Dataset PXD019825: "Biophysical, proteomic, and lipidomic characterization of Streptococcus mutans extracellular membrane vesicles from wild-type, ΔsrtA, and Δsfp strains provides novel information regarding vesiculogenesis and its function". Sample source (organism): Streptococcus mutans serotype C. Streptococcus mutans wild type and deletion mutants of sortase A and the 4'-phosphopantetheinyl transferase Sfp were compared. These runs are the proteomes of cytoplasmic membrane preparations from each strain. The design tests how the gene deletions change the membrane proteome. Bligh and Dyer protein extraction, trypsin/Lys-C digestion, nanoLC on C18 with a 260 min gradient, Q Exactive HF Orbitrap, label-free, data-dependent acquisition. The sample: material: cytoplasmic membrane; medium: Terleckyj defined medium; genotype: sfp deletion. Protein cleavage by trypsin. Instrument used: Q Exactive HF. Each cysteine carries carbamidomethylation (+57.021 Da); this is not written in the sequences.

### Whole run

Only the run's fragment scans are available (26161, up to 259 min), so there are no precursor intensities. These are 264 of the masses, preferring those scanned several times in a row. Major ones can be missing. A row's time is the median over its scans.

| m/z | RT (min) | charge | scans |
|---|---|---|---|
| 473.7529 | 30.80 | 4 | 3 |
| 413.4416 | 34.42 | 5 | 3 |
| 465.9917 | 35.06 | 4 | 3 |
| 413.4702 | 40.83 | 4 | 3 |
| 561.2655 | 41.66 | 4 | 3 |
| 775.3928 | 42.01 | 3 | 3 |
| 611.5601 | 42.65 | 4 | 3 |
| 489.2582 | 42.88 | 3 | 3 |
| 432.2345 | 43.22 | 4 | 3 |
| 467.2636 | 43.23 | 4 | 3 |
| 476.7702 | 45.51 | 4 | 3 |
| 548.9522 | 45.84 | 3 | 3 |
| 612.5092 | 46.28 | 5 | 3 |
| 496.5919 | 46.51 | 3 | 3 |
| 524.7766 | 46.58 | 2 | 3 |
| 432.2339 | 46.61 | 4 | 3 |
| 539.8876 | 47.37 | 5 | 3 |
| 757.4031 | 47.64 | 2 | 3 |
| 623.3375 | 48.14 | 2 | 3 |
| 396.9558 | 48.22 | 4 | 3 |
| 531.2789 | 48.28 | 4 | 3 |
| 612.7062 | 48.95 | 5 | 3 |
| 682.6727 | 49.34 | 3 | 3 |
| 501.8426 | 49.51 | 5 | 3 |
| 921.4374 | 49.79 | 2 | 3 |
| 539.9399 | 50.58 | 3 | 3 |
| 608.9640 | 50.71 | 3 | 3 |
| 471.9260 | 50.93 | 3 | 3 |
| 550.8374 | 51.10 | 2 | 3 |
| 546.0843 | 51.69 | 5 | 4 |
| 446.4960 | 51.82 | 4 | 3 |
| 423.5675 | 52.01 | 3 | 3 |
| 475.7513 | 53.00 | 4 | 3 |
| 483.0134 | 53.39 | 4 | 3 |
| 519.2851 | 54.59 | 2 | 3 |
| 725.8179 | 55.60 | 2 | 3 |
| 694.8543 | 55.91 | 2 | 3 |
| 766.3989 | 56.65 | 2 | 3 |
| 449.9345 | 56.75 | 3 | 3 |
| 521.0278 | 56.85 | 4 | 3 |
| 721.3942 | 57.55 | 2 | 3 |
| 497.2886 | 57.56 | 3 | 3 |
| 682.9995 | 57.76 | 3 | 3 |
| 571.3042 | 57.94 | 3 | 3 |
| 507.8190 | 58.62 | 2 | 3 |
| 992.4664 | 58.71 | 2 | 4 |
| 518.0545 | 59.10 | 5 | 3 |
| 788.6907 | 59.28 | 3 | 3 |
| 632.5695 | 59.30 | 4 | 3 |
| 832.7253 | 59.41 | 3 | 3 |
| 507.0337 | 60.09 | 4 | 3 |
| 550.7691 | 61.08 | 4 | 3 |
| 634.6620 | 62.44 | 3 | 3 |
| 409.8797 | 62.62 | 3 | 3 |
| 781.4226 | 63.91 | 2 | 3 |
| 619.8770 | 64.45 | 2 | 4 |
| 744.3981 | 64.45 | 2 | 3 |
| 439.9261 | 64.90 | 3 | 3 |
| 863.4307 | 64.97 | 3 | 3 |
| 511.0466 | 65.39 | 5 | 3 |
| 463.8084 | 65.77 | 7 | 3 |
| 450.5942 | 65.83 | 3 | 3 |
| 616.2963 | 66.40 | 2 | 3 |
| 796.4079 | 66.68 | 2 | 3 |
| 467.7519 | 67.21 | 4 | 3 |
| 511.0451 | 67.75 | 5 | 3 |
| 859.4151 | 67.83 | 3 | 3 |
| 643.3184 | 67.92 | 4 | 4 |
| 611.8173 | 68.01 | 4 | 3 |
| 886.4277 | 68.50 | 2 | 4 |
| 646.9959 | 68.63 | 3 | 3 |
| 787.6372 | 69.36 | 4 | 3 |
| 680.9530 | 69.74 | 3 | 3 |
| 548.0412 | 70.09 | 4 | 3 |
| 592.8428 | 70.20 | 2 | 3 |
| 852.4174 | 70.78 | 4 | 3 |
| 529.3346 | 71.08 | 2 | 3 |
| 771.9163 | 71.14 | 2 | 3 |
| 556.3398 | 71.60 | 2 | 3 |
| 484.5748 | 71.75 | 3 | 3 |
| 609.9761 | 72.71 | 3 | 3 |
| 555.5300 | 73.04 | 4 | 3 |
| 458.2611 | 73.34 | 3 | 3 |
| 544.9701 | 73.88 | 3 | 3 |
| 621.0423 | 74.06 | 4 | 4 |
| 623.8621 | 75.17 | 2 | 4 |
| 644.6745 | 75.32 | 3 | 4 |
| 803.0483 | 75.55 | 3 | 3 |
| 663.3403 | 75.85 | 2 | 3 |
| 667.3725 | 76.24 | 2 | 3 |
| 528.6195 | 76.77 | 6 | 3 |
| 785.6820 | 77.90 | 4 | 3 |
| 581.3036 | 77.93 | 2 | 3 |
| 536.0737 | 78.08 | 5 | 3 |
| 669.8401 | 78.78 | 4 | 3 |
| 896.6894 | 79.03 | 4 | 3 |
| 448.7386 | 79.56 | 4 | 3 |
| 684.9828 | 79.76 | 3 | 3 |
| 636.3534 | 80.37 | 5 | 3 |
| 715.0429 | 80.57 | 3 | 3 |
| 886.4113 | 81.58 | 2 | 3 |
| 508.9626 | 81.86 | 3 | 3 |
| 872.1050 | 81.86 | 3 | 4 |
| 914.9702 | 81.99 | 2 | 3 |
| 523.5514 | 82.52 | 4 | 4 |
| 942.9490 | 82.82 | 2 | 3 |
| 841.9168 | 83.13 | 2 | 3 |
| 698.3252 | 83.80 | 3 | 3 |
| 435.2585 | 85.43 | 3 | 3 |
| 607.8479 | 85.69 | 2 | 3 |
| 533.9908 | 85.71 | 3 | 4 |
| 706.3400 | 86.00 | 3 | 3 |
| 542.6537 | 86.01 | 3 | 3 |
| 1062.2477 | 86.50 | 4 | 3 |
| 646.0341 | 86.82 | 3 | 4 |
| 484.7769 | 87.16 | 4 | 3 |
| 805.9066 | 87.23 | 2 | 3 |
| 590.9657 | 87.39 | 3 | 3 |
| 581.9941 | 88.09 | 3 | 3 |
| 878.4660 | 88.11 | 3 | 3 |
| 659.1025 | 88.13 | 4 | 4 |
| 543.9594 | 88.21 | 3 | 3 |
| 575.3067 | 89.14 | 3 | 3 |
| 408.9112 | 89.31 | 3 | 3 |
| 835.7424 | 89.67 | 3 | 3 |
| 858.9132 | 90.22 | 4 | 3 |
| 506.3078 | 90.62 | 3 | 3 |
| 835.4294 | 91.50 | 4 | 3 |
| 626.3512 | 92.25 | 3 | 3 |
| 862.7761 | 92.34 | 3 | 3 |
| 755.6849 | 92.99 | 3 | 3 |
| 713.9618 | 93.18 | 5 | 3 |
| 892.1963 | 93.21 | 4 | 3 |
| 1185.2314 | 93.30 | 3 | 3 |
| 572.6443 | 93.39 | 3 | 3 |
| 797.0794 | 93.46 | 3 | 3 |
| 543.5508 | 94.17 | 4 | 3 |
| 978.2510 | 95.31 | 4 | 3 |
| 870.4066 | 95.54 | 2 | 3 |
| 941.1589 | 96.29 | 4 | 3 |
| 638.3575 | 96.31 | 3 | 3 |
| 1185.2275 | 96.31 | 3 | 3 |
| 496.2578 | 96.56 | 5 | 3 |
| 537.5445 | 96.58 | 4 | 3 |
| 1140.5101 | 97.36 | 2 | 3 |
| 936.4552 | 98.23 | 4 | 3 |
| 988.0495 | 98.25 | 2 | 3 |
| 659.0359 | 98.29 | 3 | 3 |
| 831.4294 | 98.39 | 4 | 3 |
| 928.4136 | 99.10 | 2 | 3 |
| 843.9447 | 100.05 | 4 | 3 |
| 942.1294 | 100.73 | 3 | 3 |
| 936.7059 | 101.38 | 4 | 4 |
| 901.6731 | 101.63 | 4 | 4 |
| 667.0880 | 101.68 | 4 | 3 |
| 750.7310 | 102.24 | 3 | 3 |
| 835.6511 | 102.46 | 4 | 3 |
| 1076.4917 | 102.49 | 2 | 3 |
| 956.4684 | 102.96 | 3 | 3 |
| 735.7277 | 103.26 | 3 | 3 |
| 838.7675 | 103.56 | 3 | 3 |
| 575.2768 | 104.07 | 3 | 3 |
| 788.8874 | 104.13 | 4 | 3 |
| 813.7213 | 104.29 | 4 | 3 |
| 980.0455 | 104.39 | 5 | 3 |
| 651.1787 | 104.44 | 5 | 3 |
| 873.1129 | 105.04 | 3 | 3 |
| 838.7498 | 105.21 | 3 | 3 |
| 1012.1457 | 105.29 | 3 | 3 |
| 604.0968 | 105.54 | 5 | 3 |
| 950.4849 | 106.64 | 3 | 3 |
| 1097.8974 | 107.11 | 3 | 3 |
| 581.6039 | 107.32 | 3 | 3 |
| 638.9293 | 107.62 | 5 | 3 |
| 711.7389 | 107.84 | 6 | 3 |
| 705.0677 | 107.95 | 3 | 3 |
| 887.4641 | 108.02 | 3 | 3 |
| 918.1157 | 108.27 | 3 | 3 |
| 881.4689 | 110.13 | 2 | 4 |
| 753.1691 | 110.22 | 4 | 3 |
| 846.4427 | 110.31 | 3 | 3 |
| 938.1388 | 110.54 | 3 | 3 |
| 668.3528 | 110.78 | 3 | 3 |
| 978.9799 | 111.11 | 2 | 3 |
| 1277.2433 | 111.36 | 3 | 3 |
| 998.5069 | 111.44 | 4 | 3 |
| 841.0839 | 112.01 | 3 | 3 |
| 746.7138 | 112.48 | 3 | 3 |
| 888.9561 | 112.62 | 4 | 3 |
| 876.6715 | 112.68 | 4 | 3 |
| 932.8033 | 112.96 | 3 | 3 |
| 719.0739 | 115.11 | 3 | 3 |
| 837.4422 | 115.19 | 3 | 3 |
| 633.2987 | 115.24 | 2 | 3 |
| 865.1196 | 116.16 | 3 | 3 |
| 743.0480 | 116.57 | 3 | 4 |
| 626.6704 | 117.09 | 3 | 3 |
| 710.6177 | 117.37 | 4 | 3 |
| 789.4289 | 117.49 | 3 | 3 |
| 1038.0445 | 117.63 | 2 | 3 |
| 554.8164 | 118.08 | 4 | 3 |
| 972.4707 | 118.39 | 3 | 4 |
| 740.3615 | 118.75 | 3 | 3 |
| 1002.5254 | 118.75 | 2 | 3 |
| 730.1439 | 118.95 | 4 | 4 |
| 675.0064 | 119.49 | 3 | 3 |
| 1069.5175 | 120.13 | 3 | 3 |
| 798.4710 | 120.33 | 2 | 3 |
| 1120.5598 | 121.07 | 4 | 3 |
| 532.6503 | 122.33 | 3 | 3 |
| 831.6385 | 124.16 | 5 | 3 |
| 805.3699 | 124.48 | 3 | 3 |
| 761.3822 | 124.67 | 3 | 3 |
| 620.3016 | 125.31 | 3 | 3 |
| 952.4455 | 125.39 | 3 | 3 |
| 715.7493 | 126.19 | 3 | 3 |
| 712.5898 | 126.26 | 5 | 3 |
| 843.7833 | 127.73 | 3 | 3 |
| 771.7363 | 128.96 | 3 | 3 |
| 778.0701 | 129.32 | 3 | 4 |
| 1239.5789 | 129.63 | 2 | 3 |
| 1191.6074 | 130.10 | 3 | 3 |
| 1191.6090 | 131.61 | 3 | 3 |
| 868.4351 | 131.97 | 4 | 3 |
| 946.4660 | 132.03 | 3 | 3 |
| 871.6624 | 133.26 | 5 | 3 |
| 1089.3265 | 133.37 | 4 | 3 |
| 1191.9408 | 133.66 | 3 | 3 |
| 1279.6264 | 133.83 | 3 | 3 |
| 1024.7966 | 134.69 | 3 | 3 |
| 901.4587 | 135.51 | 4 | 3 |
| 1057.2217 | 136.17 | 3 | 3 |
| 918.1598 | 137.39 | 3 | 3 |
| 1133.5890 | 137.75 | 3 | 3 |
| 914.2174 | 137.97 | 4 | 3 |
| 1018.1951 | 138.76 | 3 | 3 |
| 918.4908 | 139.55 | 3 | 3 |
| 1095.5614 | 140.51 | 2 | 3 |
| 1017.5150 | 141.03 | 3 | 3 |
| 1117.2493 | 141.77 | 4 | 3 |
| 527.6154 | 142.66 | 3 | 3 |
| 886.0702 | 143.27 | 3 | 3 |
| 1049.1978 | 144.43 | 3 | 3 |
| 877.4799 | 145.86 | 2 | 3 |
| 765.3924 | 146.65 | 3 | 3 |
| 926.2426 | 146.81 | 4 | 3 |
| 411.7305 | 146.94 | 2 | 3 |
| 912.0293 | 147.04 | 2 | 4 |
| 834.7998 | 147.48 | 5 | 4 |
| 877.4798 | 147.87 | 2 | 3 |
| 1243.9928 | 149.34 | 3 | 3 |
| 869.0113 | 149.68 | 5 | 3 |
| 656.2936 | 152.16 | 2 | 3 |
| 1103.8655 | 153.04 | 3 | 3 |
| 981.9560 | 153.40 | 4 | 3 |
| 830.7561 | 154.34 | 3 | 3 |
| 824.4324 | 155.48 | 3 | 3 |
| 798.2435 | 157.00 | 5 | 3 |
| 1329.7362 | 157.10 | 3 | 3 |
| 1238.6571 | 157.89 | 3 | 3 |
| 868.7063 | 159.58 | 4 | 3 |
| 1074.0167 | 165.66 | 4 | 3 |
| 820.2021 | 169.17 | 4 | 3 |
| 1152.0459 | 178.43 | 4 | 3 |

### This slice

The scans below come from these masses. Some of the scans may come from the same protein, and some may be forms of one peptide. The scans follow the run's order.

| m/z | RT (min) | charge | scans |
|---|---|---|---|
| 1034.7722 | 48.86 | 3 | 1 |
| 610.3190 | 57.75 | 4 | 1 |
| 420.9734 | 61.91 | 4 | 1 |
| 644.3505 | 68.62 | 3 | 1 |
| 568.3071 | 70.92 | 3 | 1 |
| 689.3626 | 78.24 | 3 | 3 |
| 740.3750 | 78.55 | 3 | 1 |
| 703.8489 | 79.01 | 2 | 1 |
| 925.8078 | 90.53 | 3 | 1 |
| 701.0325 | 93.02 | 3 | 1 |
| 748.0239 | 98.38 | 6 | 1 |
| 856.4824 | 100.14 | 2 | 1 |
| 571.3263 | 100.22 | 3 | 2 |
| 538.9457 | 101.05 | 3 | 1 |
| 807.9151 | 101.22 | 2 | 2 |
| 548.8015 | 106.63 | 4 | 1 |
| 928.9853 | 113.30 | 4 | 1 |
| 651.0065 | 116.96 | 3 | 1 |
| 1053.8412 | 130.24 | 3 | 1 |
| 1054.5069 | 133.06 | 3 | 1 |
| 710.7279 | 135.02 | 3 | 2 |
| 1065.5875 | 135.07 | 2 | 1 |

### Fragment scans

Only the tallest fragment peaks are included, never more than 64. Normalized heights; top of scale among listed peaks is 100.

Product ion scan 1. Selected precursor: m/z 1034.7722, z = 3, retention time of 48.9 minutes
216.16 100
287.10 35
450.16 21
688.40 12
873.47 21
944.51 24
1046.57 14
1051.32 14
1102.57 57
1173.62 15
Suggested sequence: N(deam)GNYDTGDDASDETASNSNAGTANANSQIVK (55%)
Annotation: 1102.57 (y11), 287.10 (b3), 944.51 (y9), 450.16 (b4), 873.47 (y8), 1173.62 (y12)

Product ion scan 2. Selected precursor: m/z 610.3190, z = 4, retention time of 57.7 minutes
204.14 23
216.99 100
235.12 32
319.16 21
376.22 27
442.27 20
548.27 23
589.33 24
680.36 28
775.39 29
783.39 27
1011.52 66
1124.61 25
Suggested sequence: KAELFSQEFPHIHVVQGDGTAK (90%)
Annotation: 1011.52 (y10), 235.12 (int. PH), 775.39 (y8), 376.22 (y4), 1124.61 (y11), 589.33 (b5), 548.27 (y6), 442.27 (b4)

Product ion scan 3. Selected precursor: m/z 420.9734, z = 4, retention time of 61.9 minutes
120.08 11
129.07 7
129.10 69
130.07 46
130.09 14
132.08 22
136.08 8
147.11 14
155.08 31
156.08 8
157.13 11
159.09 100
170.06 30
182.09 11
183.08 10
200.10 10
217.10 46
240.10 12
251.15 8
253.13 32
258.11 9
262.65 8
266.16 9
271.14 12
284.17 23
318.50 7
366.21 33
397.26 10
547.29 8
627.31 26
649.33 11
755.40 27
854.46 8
Suggested sequence: QAALWEQVKDDLHK (99%)
Annotation: 159.09 (imm W), 129.10 (y1-H2O), 366.21 (b4-H2O), 253.13 (b3-H2O), 755.40 (y6), 627.31 (y5), 284.17 (y2), 130.09 (y1-NH3), 147.11 (y1), 240.10 (int. EQ-H2O), 271.14 (b3), 182.09 (b2-H2O), 649.33 (y10^2), 183.08 (b2-NH3), 200.10 (b2), 397.26 (y3), 266.16 (y2-H2O), 258.11 (int. EQ), 854.46 (y7), 251.15 (int. LH), 547.29 (y9-H2O^2)

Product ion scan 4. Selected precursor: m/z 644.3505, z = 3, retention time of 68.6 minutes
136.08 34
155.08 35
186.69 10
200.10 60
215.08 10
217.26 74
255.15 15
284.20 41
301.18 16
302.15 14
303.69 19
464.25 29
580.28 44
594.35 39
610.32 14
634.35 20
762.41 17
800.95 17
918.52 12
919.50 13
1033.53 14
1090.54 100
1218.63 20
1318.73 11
Suggested sequence: AGAMGLIVKGN(deam)GVQAVYGPK (90%)
Annotation: 1090.54 (y11), 200.10 (b3), 284.20 (int. GLI), 155.08 (int. GP), 136.08 (imm Y), 464.25 (y4), 1218.63 (y12), 634.35 (y6), 800.95 (y16^2), 762.41 (y7), 301.18 (y3), 1033.53 (y10), 302.15 (int. MGL), 918.52 (y9)

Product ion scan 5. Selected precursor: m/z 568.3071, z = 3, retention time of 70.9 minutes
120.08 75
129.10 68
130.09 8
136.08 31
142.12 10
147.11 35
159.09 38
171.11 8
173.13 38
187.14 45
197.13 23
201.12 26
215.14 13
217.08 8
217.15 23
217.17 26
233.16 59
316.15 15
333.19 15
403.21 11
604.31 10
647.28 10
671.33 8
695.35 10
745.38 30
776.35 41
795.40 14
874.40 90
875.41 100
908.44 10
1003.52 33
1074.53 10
Suggested sequence: ITVTDVAKVGDEAAWK (99%)
Annotation: 875.41 (y8), 129.10 (y1-H2O), 187.14 (a2), 776.35 (y7), 159.09 (imm W), 173.13 (int. TV-CO), 147.11 (y1), 1003.52 (y9), 201.12 (int. TV), 197.13 (b2-H2O), 333.19 (y2), 316.15 (int. VTD), 795.40 (y15^2), 215.14 (b2), 604.31 (y5), 695.35 (y13^2), 217.08 (int. TD), 171.11 (int. VA), 130.09 (y1-NH3)

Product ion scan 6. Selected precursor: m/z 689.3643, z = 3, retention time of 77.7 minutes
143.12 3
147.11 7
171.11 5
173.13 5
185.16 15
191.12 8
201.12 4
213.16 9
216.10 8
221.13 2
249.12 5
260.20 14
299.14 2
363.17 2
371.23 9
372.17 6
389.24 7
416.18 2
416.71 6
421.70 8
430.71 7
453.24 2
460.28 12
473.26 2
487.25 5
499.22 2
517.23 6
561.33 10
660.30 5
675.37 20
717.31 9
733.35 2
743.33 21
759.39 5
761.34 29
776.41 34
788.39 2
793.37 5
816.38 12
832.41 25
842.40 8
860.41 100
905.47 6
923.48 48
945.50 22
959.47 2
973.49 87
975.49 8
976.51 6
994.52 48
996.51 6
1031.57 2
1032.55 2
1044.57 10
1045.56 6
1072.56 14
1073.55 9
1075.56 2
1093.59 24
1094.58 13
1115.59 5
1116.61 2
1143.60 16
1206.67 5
Suggested sequence: SADRETTVIVAFTNTAELK (99%)
Annotation: 860.41 (b8), 973.49 (b9), 923.48 (y8), 994.52 (y9), 776.41 (y7), 761.34 (b7), 832.41 (a8), 1093.59 (y10), 945.50 (y17-H2O^2), 743.33 (b7-H2O), 675.37 (y6), 1143.60 (b11), 185.16 (int. VI-CO), 260.20 (y2), 1072.56 (b10), 460.28 (y4), 1044.57 (a10), 561.33 (y5), 213.16 (int. VI), 371.23 (y3-H2O), 421.70 (b8-H2O^2), 216.10 (int. TN), 842.40 (b8-H2O), 430.71 (b8^2), 389.24 (y3), 147.11 (y1), 905.47 (y8-H2O), 976.51 (y9-H2O), 372.17 (b7-H2O^2), 173.13 (int. TV-CO), 1206.67 (y11), 759.39 (y7-NH3), 487.25 (b9^2), 660.30 (b6), 171.11 (int. VA), 249.12 (int. FT), 201.12 (int. TV), 143.12 (int. VA-CO), 733.35 (a7), 416.18 (int. NTAE), 363.17 (int. FTN), 221.13 (int. FT-CO), 453.24 (y8-H2O^2)

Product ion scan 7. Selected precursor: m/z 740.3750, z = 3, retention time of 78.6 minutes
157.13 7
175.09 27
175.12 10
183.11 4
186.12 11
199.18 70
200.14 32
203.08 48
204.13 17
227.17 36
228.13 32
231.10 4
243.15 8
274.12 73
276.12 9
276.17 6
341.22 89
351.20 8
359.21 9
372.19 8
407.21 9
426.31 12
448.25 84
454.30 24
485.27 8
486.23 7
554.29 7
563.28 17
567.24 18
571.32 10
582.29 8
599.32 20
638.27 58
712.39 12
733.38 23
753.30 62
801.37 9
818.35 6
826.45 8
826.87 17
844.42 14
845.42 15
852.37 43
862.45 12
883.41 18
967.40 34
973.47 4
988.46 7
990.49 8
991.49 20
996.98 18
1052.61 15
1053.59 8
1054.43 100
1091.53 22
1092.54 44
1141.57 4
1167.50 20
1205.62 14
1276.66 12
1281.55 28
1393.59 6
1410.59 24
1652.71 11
Suggested sequence: IINLLGGKENISDVDACMTR (99%)
Annotation: 1054.43 (y9), 341.22 (b3), 199.18 (a2), 753.30 (y6), 638.27 (y5), 852.37 (y7), 227.17 (b2), 967.40 (y8), 200.14 (int. IN-CO), 228.13 (int. IN), 1281.55 (y11), 1410.59 (y12), 454.30 (b4), 1167.50 (y10), 567.24 (y4), 996.98 (y18^2), 883.41 (y16^2), 826.87 (y15^2), 1052.61 (b10), 426.31 (a4), 186.12 (int. GK), 175.12 (y1), 407.21 (y3), 372.19 (int. KEN), 485.27 (int. KENI), 243.15 (int. GGK), 988.46 (y18-NH3^2), 276.17 (y2), 818.35 (y15-NH3^2)

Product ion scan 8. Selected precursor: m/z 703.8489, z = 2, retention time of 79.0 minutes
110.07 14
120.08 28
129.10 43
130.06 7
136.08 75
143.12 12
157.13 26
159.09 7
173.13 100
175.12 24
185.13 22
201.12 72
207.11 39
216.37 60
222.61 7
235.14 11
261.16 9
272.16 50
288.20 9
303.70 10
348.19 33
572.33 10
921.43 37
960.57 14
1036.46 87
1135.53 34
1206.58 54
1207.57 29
Suggested sequence: SIAVDSMMHFIR (99%)
Annotation: 173.13 (a2), 1036.46 (y8), 201.12 (b2), 1206.58 (y10), 272.16 (b3), 921.43 (y7), 1135.53 (y9), 120.08 (imm F), 157.13 (int. IA-CO), 175.12 (y1), 185.13 (int. IA), 110.07 (imm H), 572.33 (y4), 288.20 (y2), 261.16 (int. FI)

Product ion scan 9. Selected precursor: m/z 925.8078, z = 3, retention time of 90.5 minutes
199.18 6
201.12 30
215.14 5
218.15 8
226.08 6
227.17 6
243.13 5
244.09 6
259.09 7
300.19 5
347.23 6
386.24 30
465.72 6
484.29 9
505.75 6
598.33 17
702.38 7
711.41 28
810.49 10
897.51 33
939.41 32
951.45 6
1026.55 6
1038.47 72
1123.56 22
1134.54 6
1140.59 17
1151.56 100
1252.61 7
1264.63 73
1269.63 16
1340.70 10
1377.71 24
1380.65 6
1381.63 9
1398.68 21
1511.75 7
Suggested sequence: SLVEEEHDVILIEENESVLNHVTK (99%)
Annotation: 1151.56 (b10), 1264.63 (b11), 1038.47 (b9), 897.51 (y8), 939.41 (b8), 201.12 (b2), 711.41 (y6), 1377.71 (b12), 1123.56 (y10-NH3), 1398.68 (y12), 1140.59 (y10), 598.33 (y5), 1269.63 (y11), 810.49 (y7), 484.29 (y4), 1381.63 (y12-NH3), 259.09 (int. EE), 1252.61 (y11-NH3), 1511.75 (y13), 1026.55 (y9), 244.09 (int. EN), 226.08 (int. EN-H2O), 199.18 (int. IL-CO), 347.23 (y3), 227.17 (int. IL), 243.13 (int. IE), 300.19 (b3), 215.14 (int. IE-CO)

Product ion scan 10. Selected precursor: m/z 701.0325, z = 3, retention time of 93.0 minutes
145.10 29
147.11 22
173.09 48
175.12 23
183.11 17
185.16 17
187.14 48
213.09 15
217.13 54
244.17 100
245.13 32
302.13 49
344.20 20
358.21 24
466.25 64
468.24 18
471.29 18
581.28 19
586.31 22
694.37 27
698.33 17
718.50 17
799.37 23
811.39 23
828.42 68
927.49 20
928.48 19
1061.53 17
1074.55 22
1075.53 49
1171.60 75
Suggested sequence: TAELATETLPFVQNDLNPK (99%)
Annotation: 244.17 (y2), 1171.60 (y10), 828.42 (y7), 217.13 (int. PF-CO), 302.13 (b3), 173.09 (b2), 245.13 (int. PF), 145.10 (a2), 358.21 (y3), 799.37 (b8-H2O), 811.39 (y7-NH3), 586.31 (y5), 147.11 (y1), 1074.55 (y9), 927.49 (y8), 471.29 (y4), 468.24 (b5-H2O), 698.33 (b7-H2O)

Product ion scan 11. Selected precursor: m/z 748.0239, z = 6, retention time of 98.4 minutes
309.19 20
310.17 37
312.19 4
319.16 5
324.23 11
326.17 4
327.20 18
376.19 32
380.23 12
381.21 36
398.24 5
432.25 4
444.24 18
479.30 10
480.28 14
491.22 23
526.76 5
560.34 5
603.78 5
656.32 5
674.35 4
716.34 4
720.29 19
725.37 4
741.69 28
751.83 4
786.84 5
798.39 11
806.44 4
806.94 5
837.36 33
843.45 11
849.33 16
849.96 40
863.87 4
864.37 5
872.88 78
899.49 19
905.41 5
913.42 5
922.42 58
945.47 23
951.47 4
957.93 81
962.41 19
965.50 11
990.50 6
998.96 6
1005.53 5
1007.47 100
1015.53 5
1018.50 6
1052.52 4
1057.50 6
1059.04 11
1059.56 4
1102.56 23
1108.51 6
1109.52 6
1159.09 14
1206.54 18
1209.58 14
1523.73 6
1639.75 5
Suggested sequence: not identified

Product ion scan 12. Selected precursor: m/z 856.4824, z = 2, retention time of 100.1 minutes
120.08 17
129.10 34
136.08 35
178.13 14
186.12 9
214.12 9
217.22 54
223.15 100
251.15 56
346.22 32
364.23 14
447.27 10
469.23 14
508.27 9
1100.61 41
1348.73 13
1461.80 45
Suggested sequence: HIITFPEEILALSTK (60%)
Annotation: 223.15 (a2), 251.15 (b2), 1461.80 (y13), 1100.61 (y10), 129.10 (y1-H2O), 346.22 (b3-H2O), 120.08 (imm F), 364.23 (b3), 469.23 (int. PEEI), 1348.73 (y12), 447.27 (b4-H2O)

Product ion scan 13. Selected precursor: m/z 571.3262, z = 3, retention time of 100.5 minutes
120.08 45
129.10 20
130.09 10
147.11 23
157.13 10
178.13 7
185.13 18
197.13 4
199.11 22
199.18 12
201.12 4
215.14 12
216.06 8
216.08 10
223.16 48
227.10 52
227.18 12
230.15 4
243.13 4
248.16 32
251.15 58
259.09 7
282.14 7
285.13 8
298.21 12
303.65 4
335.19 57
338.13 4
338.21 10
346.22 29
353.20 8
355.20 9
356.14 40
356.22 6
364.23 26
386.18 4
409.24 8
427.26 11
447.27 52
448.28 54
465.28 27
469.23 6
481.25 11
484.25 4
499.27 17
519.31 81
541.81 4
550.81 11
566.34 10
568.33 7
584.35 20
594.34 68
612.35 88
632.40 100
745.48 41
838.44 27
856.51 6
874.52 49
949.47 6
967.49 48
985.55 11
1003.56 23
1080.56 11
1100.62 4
Suggested sequence: HIITFPEEILALSTK (99%)
Annotation: 632.40 (y6), 612.35 (b5), 519.31 (y5), 594.34 (b5-H2O), 251.15 (b2), 335.19 (y3), 448.28 (y4), 447.27 (b4-H2O), 227.10 (int. PE), 874.52 (y8), 223.16 (a2), 967.49 (b8), 120.08 (imm F), 745.48 (y7), 356.14 (int. PEE), 248.16 (y2), 346.22 (b3-H2O), 465.28 (b4), 838.44 (b7), 364.23 (b3), 147.11 (y1), 1003.56 (y9), 199.11 (int. PE-CO), 129.10 (y1-H2O), 584.35 (a5), 185.13 (int. LA), 298.21 (int. ILA), 227.18 (int. II), 215.14 (int. IT), 199.18 (int. II-CO), 550.81 (y10^2), 985.55 (y9-H2O), 1080.56 (b9), 427.26 (int. EILA), 130.09 (y1-NH3), 157.13 (int. LA-CO), 355.20 (b6^2), 259.09 (int. EE), 949.47 (b8-H2O), 856.51 (y8-H2O), 1100.62 (y10), 230.15 (y2-H2O), 243.13 (int. EI), 484.25 (b8^2), 338.13 (int. PEE-H2O), 197.13 (int. IT-H2O), 201.12 (int. LS), 541.81 (y10-H2O^2)

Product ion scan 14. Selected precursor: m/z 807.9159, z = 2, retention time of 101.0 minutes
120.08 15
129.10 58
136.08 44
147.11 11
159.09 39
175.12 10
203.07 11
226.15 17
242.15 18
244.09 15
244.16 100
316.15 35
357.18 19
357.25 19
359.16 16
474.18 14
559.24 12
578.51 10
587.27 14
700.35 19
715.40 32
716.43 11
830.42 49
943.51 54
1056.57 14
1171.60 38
Suggested sequence: SDIQDLLDSGVDIPK (99%)
Annotation: 244.16 (y2), 129.10 (y1-H2O), 943.51 (y9), 830.42 (y8), 1171.60 (y11), 316.15 (b3), 715.40 (y7), 357.18 (int. DIQ), 357.25 (y3), 242.15 (int. IQ), 226.15 (y2-H2O), 359.16 (int. DSGV), 244.09 (int. QD), 559.24 (b5), 147.11 (y1), 203.07 (b2)

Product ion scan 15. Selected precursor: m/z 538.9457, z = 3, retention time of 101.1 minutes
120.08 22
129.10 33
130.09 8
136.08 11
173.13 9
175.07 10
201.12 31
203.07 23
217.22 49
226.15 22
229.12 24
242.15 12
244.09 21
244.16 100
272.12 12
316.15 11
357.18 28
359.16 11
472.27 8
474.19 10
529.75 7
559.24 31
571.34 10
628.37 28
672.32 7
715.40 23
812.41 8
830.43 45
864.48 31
Same neutral mass as scan 14, in a different charge state and at about the same time. Shared peaks include scan 14's b2, b3, b5, y2, y7 and y8.
Suggested sequence: SDIQDLLDSGVDIPK (99%)
Annotation: 244.16 (y2), 830.43 (y8), 129.10 (y1-H2O), 559.24 (b5), 201.12 (int. DI-CO), 357.18 (int. DIQ), 628.37 (y6), 229.12 (int. DI), 203.07 (b2), 715.40 (y7), 226.15 (y2-H2O), 244.09 (int. QD), 242.15 (int. IQ), 272.12 (int. GVD), 359.16 (int. DSGV), 316.15 (b3), 175.07 (a2), 571.34 (y5), 472.27 (y4), 812.41 (y8-H2O), 130.09 (y1-NH3), 672.32 (b6)

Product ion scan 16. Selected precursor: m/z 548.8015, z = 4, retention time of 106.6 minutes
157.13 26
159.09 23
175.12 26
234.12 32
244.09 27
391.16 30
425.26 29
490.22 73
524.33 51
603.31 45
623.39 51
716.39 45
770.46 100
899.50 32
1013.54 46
Suggested sequence: IKYISAENFINEFVVHIR (90%)
Annotation: 770.46 (y6), 490.22 (int. NEFV), 524.33 (y4), 623.39 (y5), 1013.54 (y8), 899.50 (y7), 391.16 (int. ENF), 425.26 (y3), 244.09 (int. EN), 175.12 (y1)

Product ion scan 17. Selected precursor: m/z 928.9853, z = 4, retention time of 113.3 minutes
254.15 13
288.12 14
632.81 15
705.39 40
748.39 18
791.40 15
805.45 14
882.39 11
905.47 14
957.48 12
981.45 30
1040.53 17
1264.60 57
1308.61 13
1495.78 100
Suggested sequence: TADVSFKGVTEEVATVADGQVLPITQVHDPVFSQK (60%)
Annotation: 1495.78 (y13), 1264.60 (b12), 705.39 (y6), 748.39 (y13^2), 632.81 (b12^2), 288.12 (b3), 905.47 (b9), 957.48 (y8)

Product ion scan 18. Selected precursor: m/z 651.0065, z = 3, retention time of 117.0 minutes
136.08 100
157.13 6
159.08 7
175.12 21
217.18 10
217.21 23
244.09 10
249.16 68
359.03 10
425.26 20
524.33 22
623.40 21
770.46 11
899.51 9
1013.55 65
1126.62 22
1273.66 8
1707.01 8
Against scan 16, the neutral mass is about 241.18 Da lighter. The peaks in common include that scan's y1, y3, y4, y5, y6, y7 and y8.
Suggested sequence: YISAENFINEFVVHIR (99%)
Annotation: 136.08 (imm Y), 249.16 (a2), 1013.55 (y8), 1126.62 (y9), 524.33 (y4), 175.12 (y1), 623.40 (y5), 425.26 (y3), 770.46 (y6), 244.09 (int. EN), 899.51 (y7), 159.08 (int. SA)

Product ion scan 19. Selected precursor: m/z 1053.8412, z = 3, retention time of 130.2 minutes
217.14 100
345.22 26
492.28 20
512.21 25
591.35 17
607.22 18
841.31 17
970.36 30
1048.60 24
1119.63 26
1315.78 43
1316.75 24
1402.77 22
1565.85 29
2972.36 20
Suggested sequence: M(ox)M(ox)GDGFAVEPENGNIYSPVAGLVTSVFPTK (90%)
Annotation: 1315.78 (y13), 970.36 (b9), 1565.85 (y15), 345.22 (y3), 1119.63 (y11), 512.21 (int. PENGN), 1048.60 (y10), 1402.77 (y14), 492.28 (y4), 607.22 (b6-CH4SO), 841.31 (b8), 591.35 (y5)

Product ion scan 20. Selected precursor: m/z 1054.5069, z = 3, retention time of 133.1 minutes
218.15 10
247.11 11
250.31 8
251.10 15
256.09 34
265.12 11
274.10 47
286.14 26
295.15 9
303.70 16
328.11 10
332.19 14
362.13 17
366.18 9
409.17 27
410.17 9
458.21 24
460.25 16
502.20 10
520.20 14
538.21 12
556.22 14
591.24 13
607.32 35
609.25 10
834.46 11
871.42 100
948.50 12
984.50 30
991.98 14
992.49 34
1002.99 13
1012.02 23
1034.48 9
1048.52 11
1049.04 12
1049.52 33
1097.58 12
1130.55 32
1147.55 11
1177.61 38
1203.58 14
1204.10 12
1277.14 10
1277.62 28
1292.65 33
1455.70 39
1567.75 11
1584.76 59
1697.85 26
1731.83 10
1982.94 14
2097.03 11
Suggested sequence: ASDYTAFFYLGDLIEYDKTNNIFQNAK (99%)
Annotation: 1584.76 (y13), 274.10 (b3), 1455.70 (y12), 1177.61 (y10), 607.32 (y5), 256.09 (b3-H2O), 1292.65 (y11), 1049.52 (y9), 286.14 (int. LGD), 1697.85 (y14), 460.25 (y4), 991.98 (y17^2), 332.19 (y3), 520.20 (b5-H2O), 1203.58 (y20^2), 591.24 (b6-H2O), 538.21 (b5), 948.50 (y8), 1048.52 (y18^2), 1567.75 (y13-NH3), 834.46 (y7), 247.11 (int. YT-H2O), 265.12 (int. YT), 218.15 (y2), 609.25 (b6), 1277.14 (y21^2), 366.18 (int. AFF), 295.15 (int. FF)

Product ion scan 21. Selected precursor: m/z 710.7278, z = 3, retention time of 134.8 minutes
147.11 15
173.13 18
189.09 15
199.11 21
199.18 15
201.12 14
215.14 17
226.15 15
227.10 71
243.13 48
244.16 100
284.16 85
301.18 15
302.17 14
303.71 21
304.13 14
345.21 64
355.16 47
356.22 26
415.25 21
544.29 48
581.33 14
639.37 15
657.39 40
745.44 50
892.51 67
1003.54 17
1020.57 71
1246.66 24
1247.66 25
Suggested sequence: TSILEIINPEQFSSIITPK (99%)
Annotation: 244.16 (y2), 284.16 (b3-H2O), 1020.57 (y9), 227.10 (int. PE), 892.51 (y8), 345.21 (y3), 745.44 (y7), 243.13 (int. LE), 544.29 (b5), 355.16 (int. PEQ), 657.39 (b6), 356.22 (int. ILE), 1247.66 (y11 iso1), 1246.66 (y11), 415.25 (b4), 199.11 (int. TP), 173.13 (int. SI-CO), 1003.54 (y9-NH3), 215.14 (int. IT), 639.37 (b6-H2O), 147.11 (y1), 189.09 (b2), 226.15 (y2-H2O), 201.12 (int. SI), 302.17 (b3)

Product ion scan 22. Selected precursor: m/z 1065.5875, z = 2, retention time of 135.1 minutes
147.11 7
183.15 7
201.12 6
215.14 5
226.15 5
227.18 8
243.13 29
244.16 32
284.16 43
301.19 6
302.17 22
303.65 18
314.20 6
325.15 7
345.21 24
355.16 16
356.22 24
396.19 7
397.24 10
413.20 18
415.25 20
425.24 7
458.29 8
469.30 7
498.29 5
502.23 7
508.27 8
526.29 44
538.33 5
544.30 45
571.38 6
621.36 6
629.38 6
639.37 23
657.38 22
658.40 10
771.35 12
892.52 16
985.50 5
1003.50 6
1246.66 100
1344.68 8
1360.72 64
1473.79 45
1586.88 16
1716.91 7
Same neutral mass as scan 21, at another charge and at about the same time. Shared peaks include that scan's b4, b5, b6, y1, y2, y3, y8 and y11.
Suggested sequence: TSILEIINPEQFSSIITPK (99%)
Annotation: 1246.66 (y11), 1360.72 (y12), 544.30 (b5), 1473.79 (y13), 526.29 (b5-H2O), 284.16 (b3-H2O), 244.16 (y2), 243.13 (int. LE), 356.22 (int. ILE), 345.21 (y3), 639.37 (b6-H2O), 302.17 (b3), 657.38 (b6), 415.25 (b4), 1586.88 (y14), 355.16 (int. PEQ), 892.52 (y8), 397.24 (b4-H2O), 458.29 (y4), 227.18 (int. IL), 502.23 (int. PEQF), 147.11 (y1), 469.30 (int. ILEI), 629.38 (a6), 571.38 (y5), 201.12 (int. SI), 215.14 (int. IT), 226.15 (y2-H2O)

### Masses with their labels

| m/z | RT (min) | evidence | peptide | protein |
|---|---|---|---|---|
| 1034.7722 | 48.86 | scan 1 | N(deam)GNYDTGDDASDETASNSNAGTANANSQIVK (uncertain) | PTS transporter subunit EIIC (A0AAX1K1K8), if the peptide is right |
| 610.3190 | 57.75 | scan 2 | KAELFSQEFPHIHVVQGDGTAK | trkA |
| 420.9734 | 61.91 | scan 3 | QAALWEQVKDDLHK | pstB2 |
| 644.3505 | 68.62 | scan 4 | AGAMGLIVKGN(deam)GVQAVYGPK | PTS transporter subunit EIIC (A0AAX1K1K8) |
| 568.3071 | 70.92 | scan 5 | ITVTDVAKVGDEAAWK | PTS transporter subunit EIIC (A0AAX1K1K8) |
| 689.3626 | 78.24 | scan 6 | SADRETTVIVAFTNTAELK | PTS transporter subunit EIIC (A0AAX1K1K8) |
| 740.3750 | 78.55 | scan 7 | IINLLGGKENISDVDACMTR | PTS transporter subunit EIIC (A0AAX1K1K8) |
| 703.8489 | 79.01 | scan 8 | SIAVDSMMHFIR | trkA |
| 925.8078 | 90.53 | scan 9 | SLVEEEHDVILIEENESVLNHVTK | trkA |
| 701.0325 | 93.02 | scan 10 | TAELATETLPFVQNDLNPK | dnaA |
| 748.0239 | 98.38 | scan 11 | not assigned | - |
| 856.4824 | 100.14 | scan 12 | HIITFPEEILALSTK (uncertain) | pstB2, if the peptide is right |
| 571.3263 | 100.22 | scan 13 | HIITFPEEILALSTK | pstB2 |
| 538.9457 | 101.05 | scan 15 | SDIQDLLDSGVDIPK | PTS transporter subunit EIIC (A0AAX1K1K8) |
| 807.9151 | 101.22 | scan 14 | SDIQDLLDSGVDIPK | PTS transporter subunit EIIC (A0AAX1K1K8) |
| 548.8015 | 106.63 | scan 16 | IKYISAENFINEFVVHIR | dnaA |
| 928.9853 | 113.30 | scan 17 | TADVSFKGVTEEVATVADGQVLPITQVHDPVFSQK (uncertain) | PTS transporter subunit EIIC (A0AAX1K1K8), if the peptide is right |
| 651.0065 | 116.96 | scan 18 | YISAENFINEFVVHIR | dnaA |
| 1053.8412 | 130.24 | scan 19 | M(ox)M(ox)GDGFAVEPENGNIYSPVAGLVTSVFPTK | PTS transporter subunit EIIC (A0AAX1K1K8) |
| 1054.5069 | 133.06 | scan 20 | ASDYTAFFYLGDLIEYDKTNNIFQNAK | pstB2 |
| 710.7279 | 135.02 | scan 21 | TSILEIINPEQFSSIITPK | trkA |
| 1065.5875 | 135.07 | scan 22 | TSILEIINPEQFSSIITPK | trkA |

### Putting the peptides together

- Scans 2, 8, 9, 21 and 22: 4 peptides of Trk system potassium uptake protein TrkA (trkA, Q8DSR3). These scans cover residues 18-41, 262-283 and 329-359 of its 451 residues.
- Scans 3, 13 and 20: 3 peptides of Phosphate import ATP-binding protein PstB 2 (pstB2, Q8DU23). These scans cover residues 10-24, 146-159 and 228-254 of its 267 residues. Scan 12 may belong here too.
- Scans 4, 5, 6, 7, 14, 15 and 19: 6 peptides of PTS transporter subunit EIIC (IGS65_007030, A0AAX1K1K8). These scans cover residues 482-501, 504-519, 521-540, 546-560, 606-635 and 690-708 of its 729 residues. Scans 1 and 17 may belong here too.
- Scans 10, 16 and 18: 3 peptides of Chromosomal replication initiator protein DnaA (dnaA, Q8DWN9). These scans cover residues 97-115 and 178-195 of its 452 residues.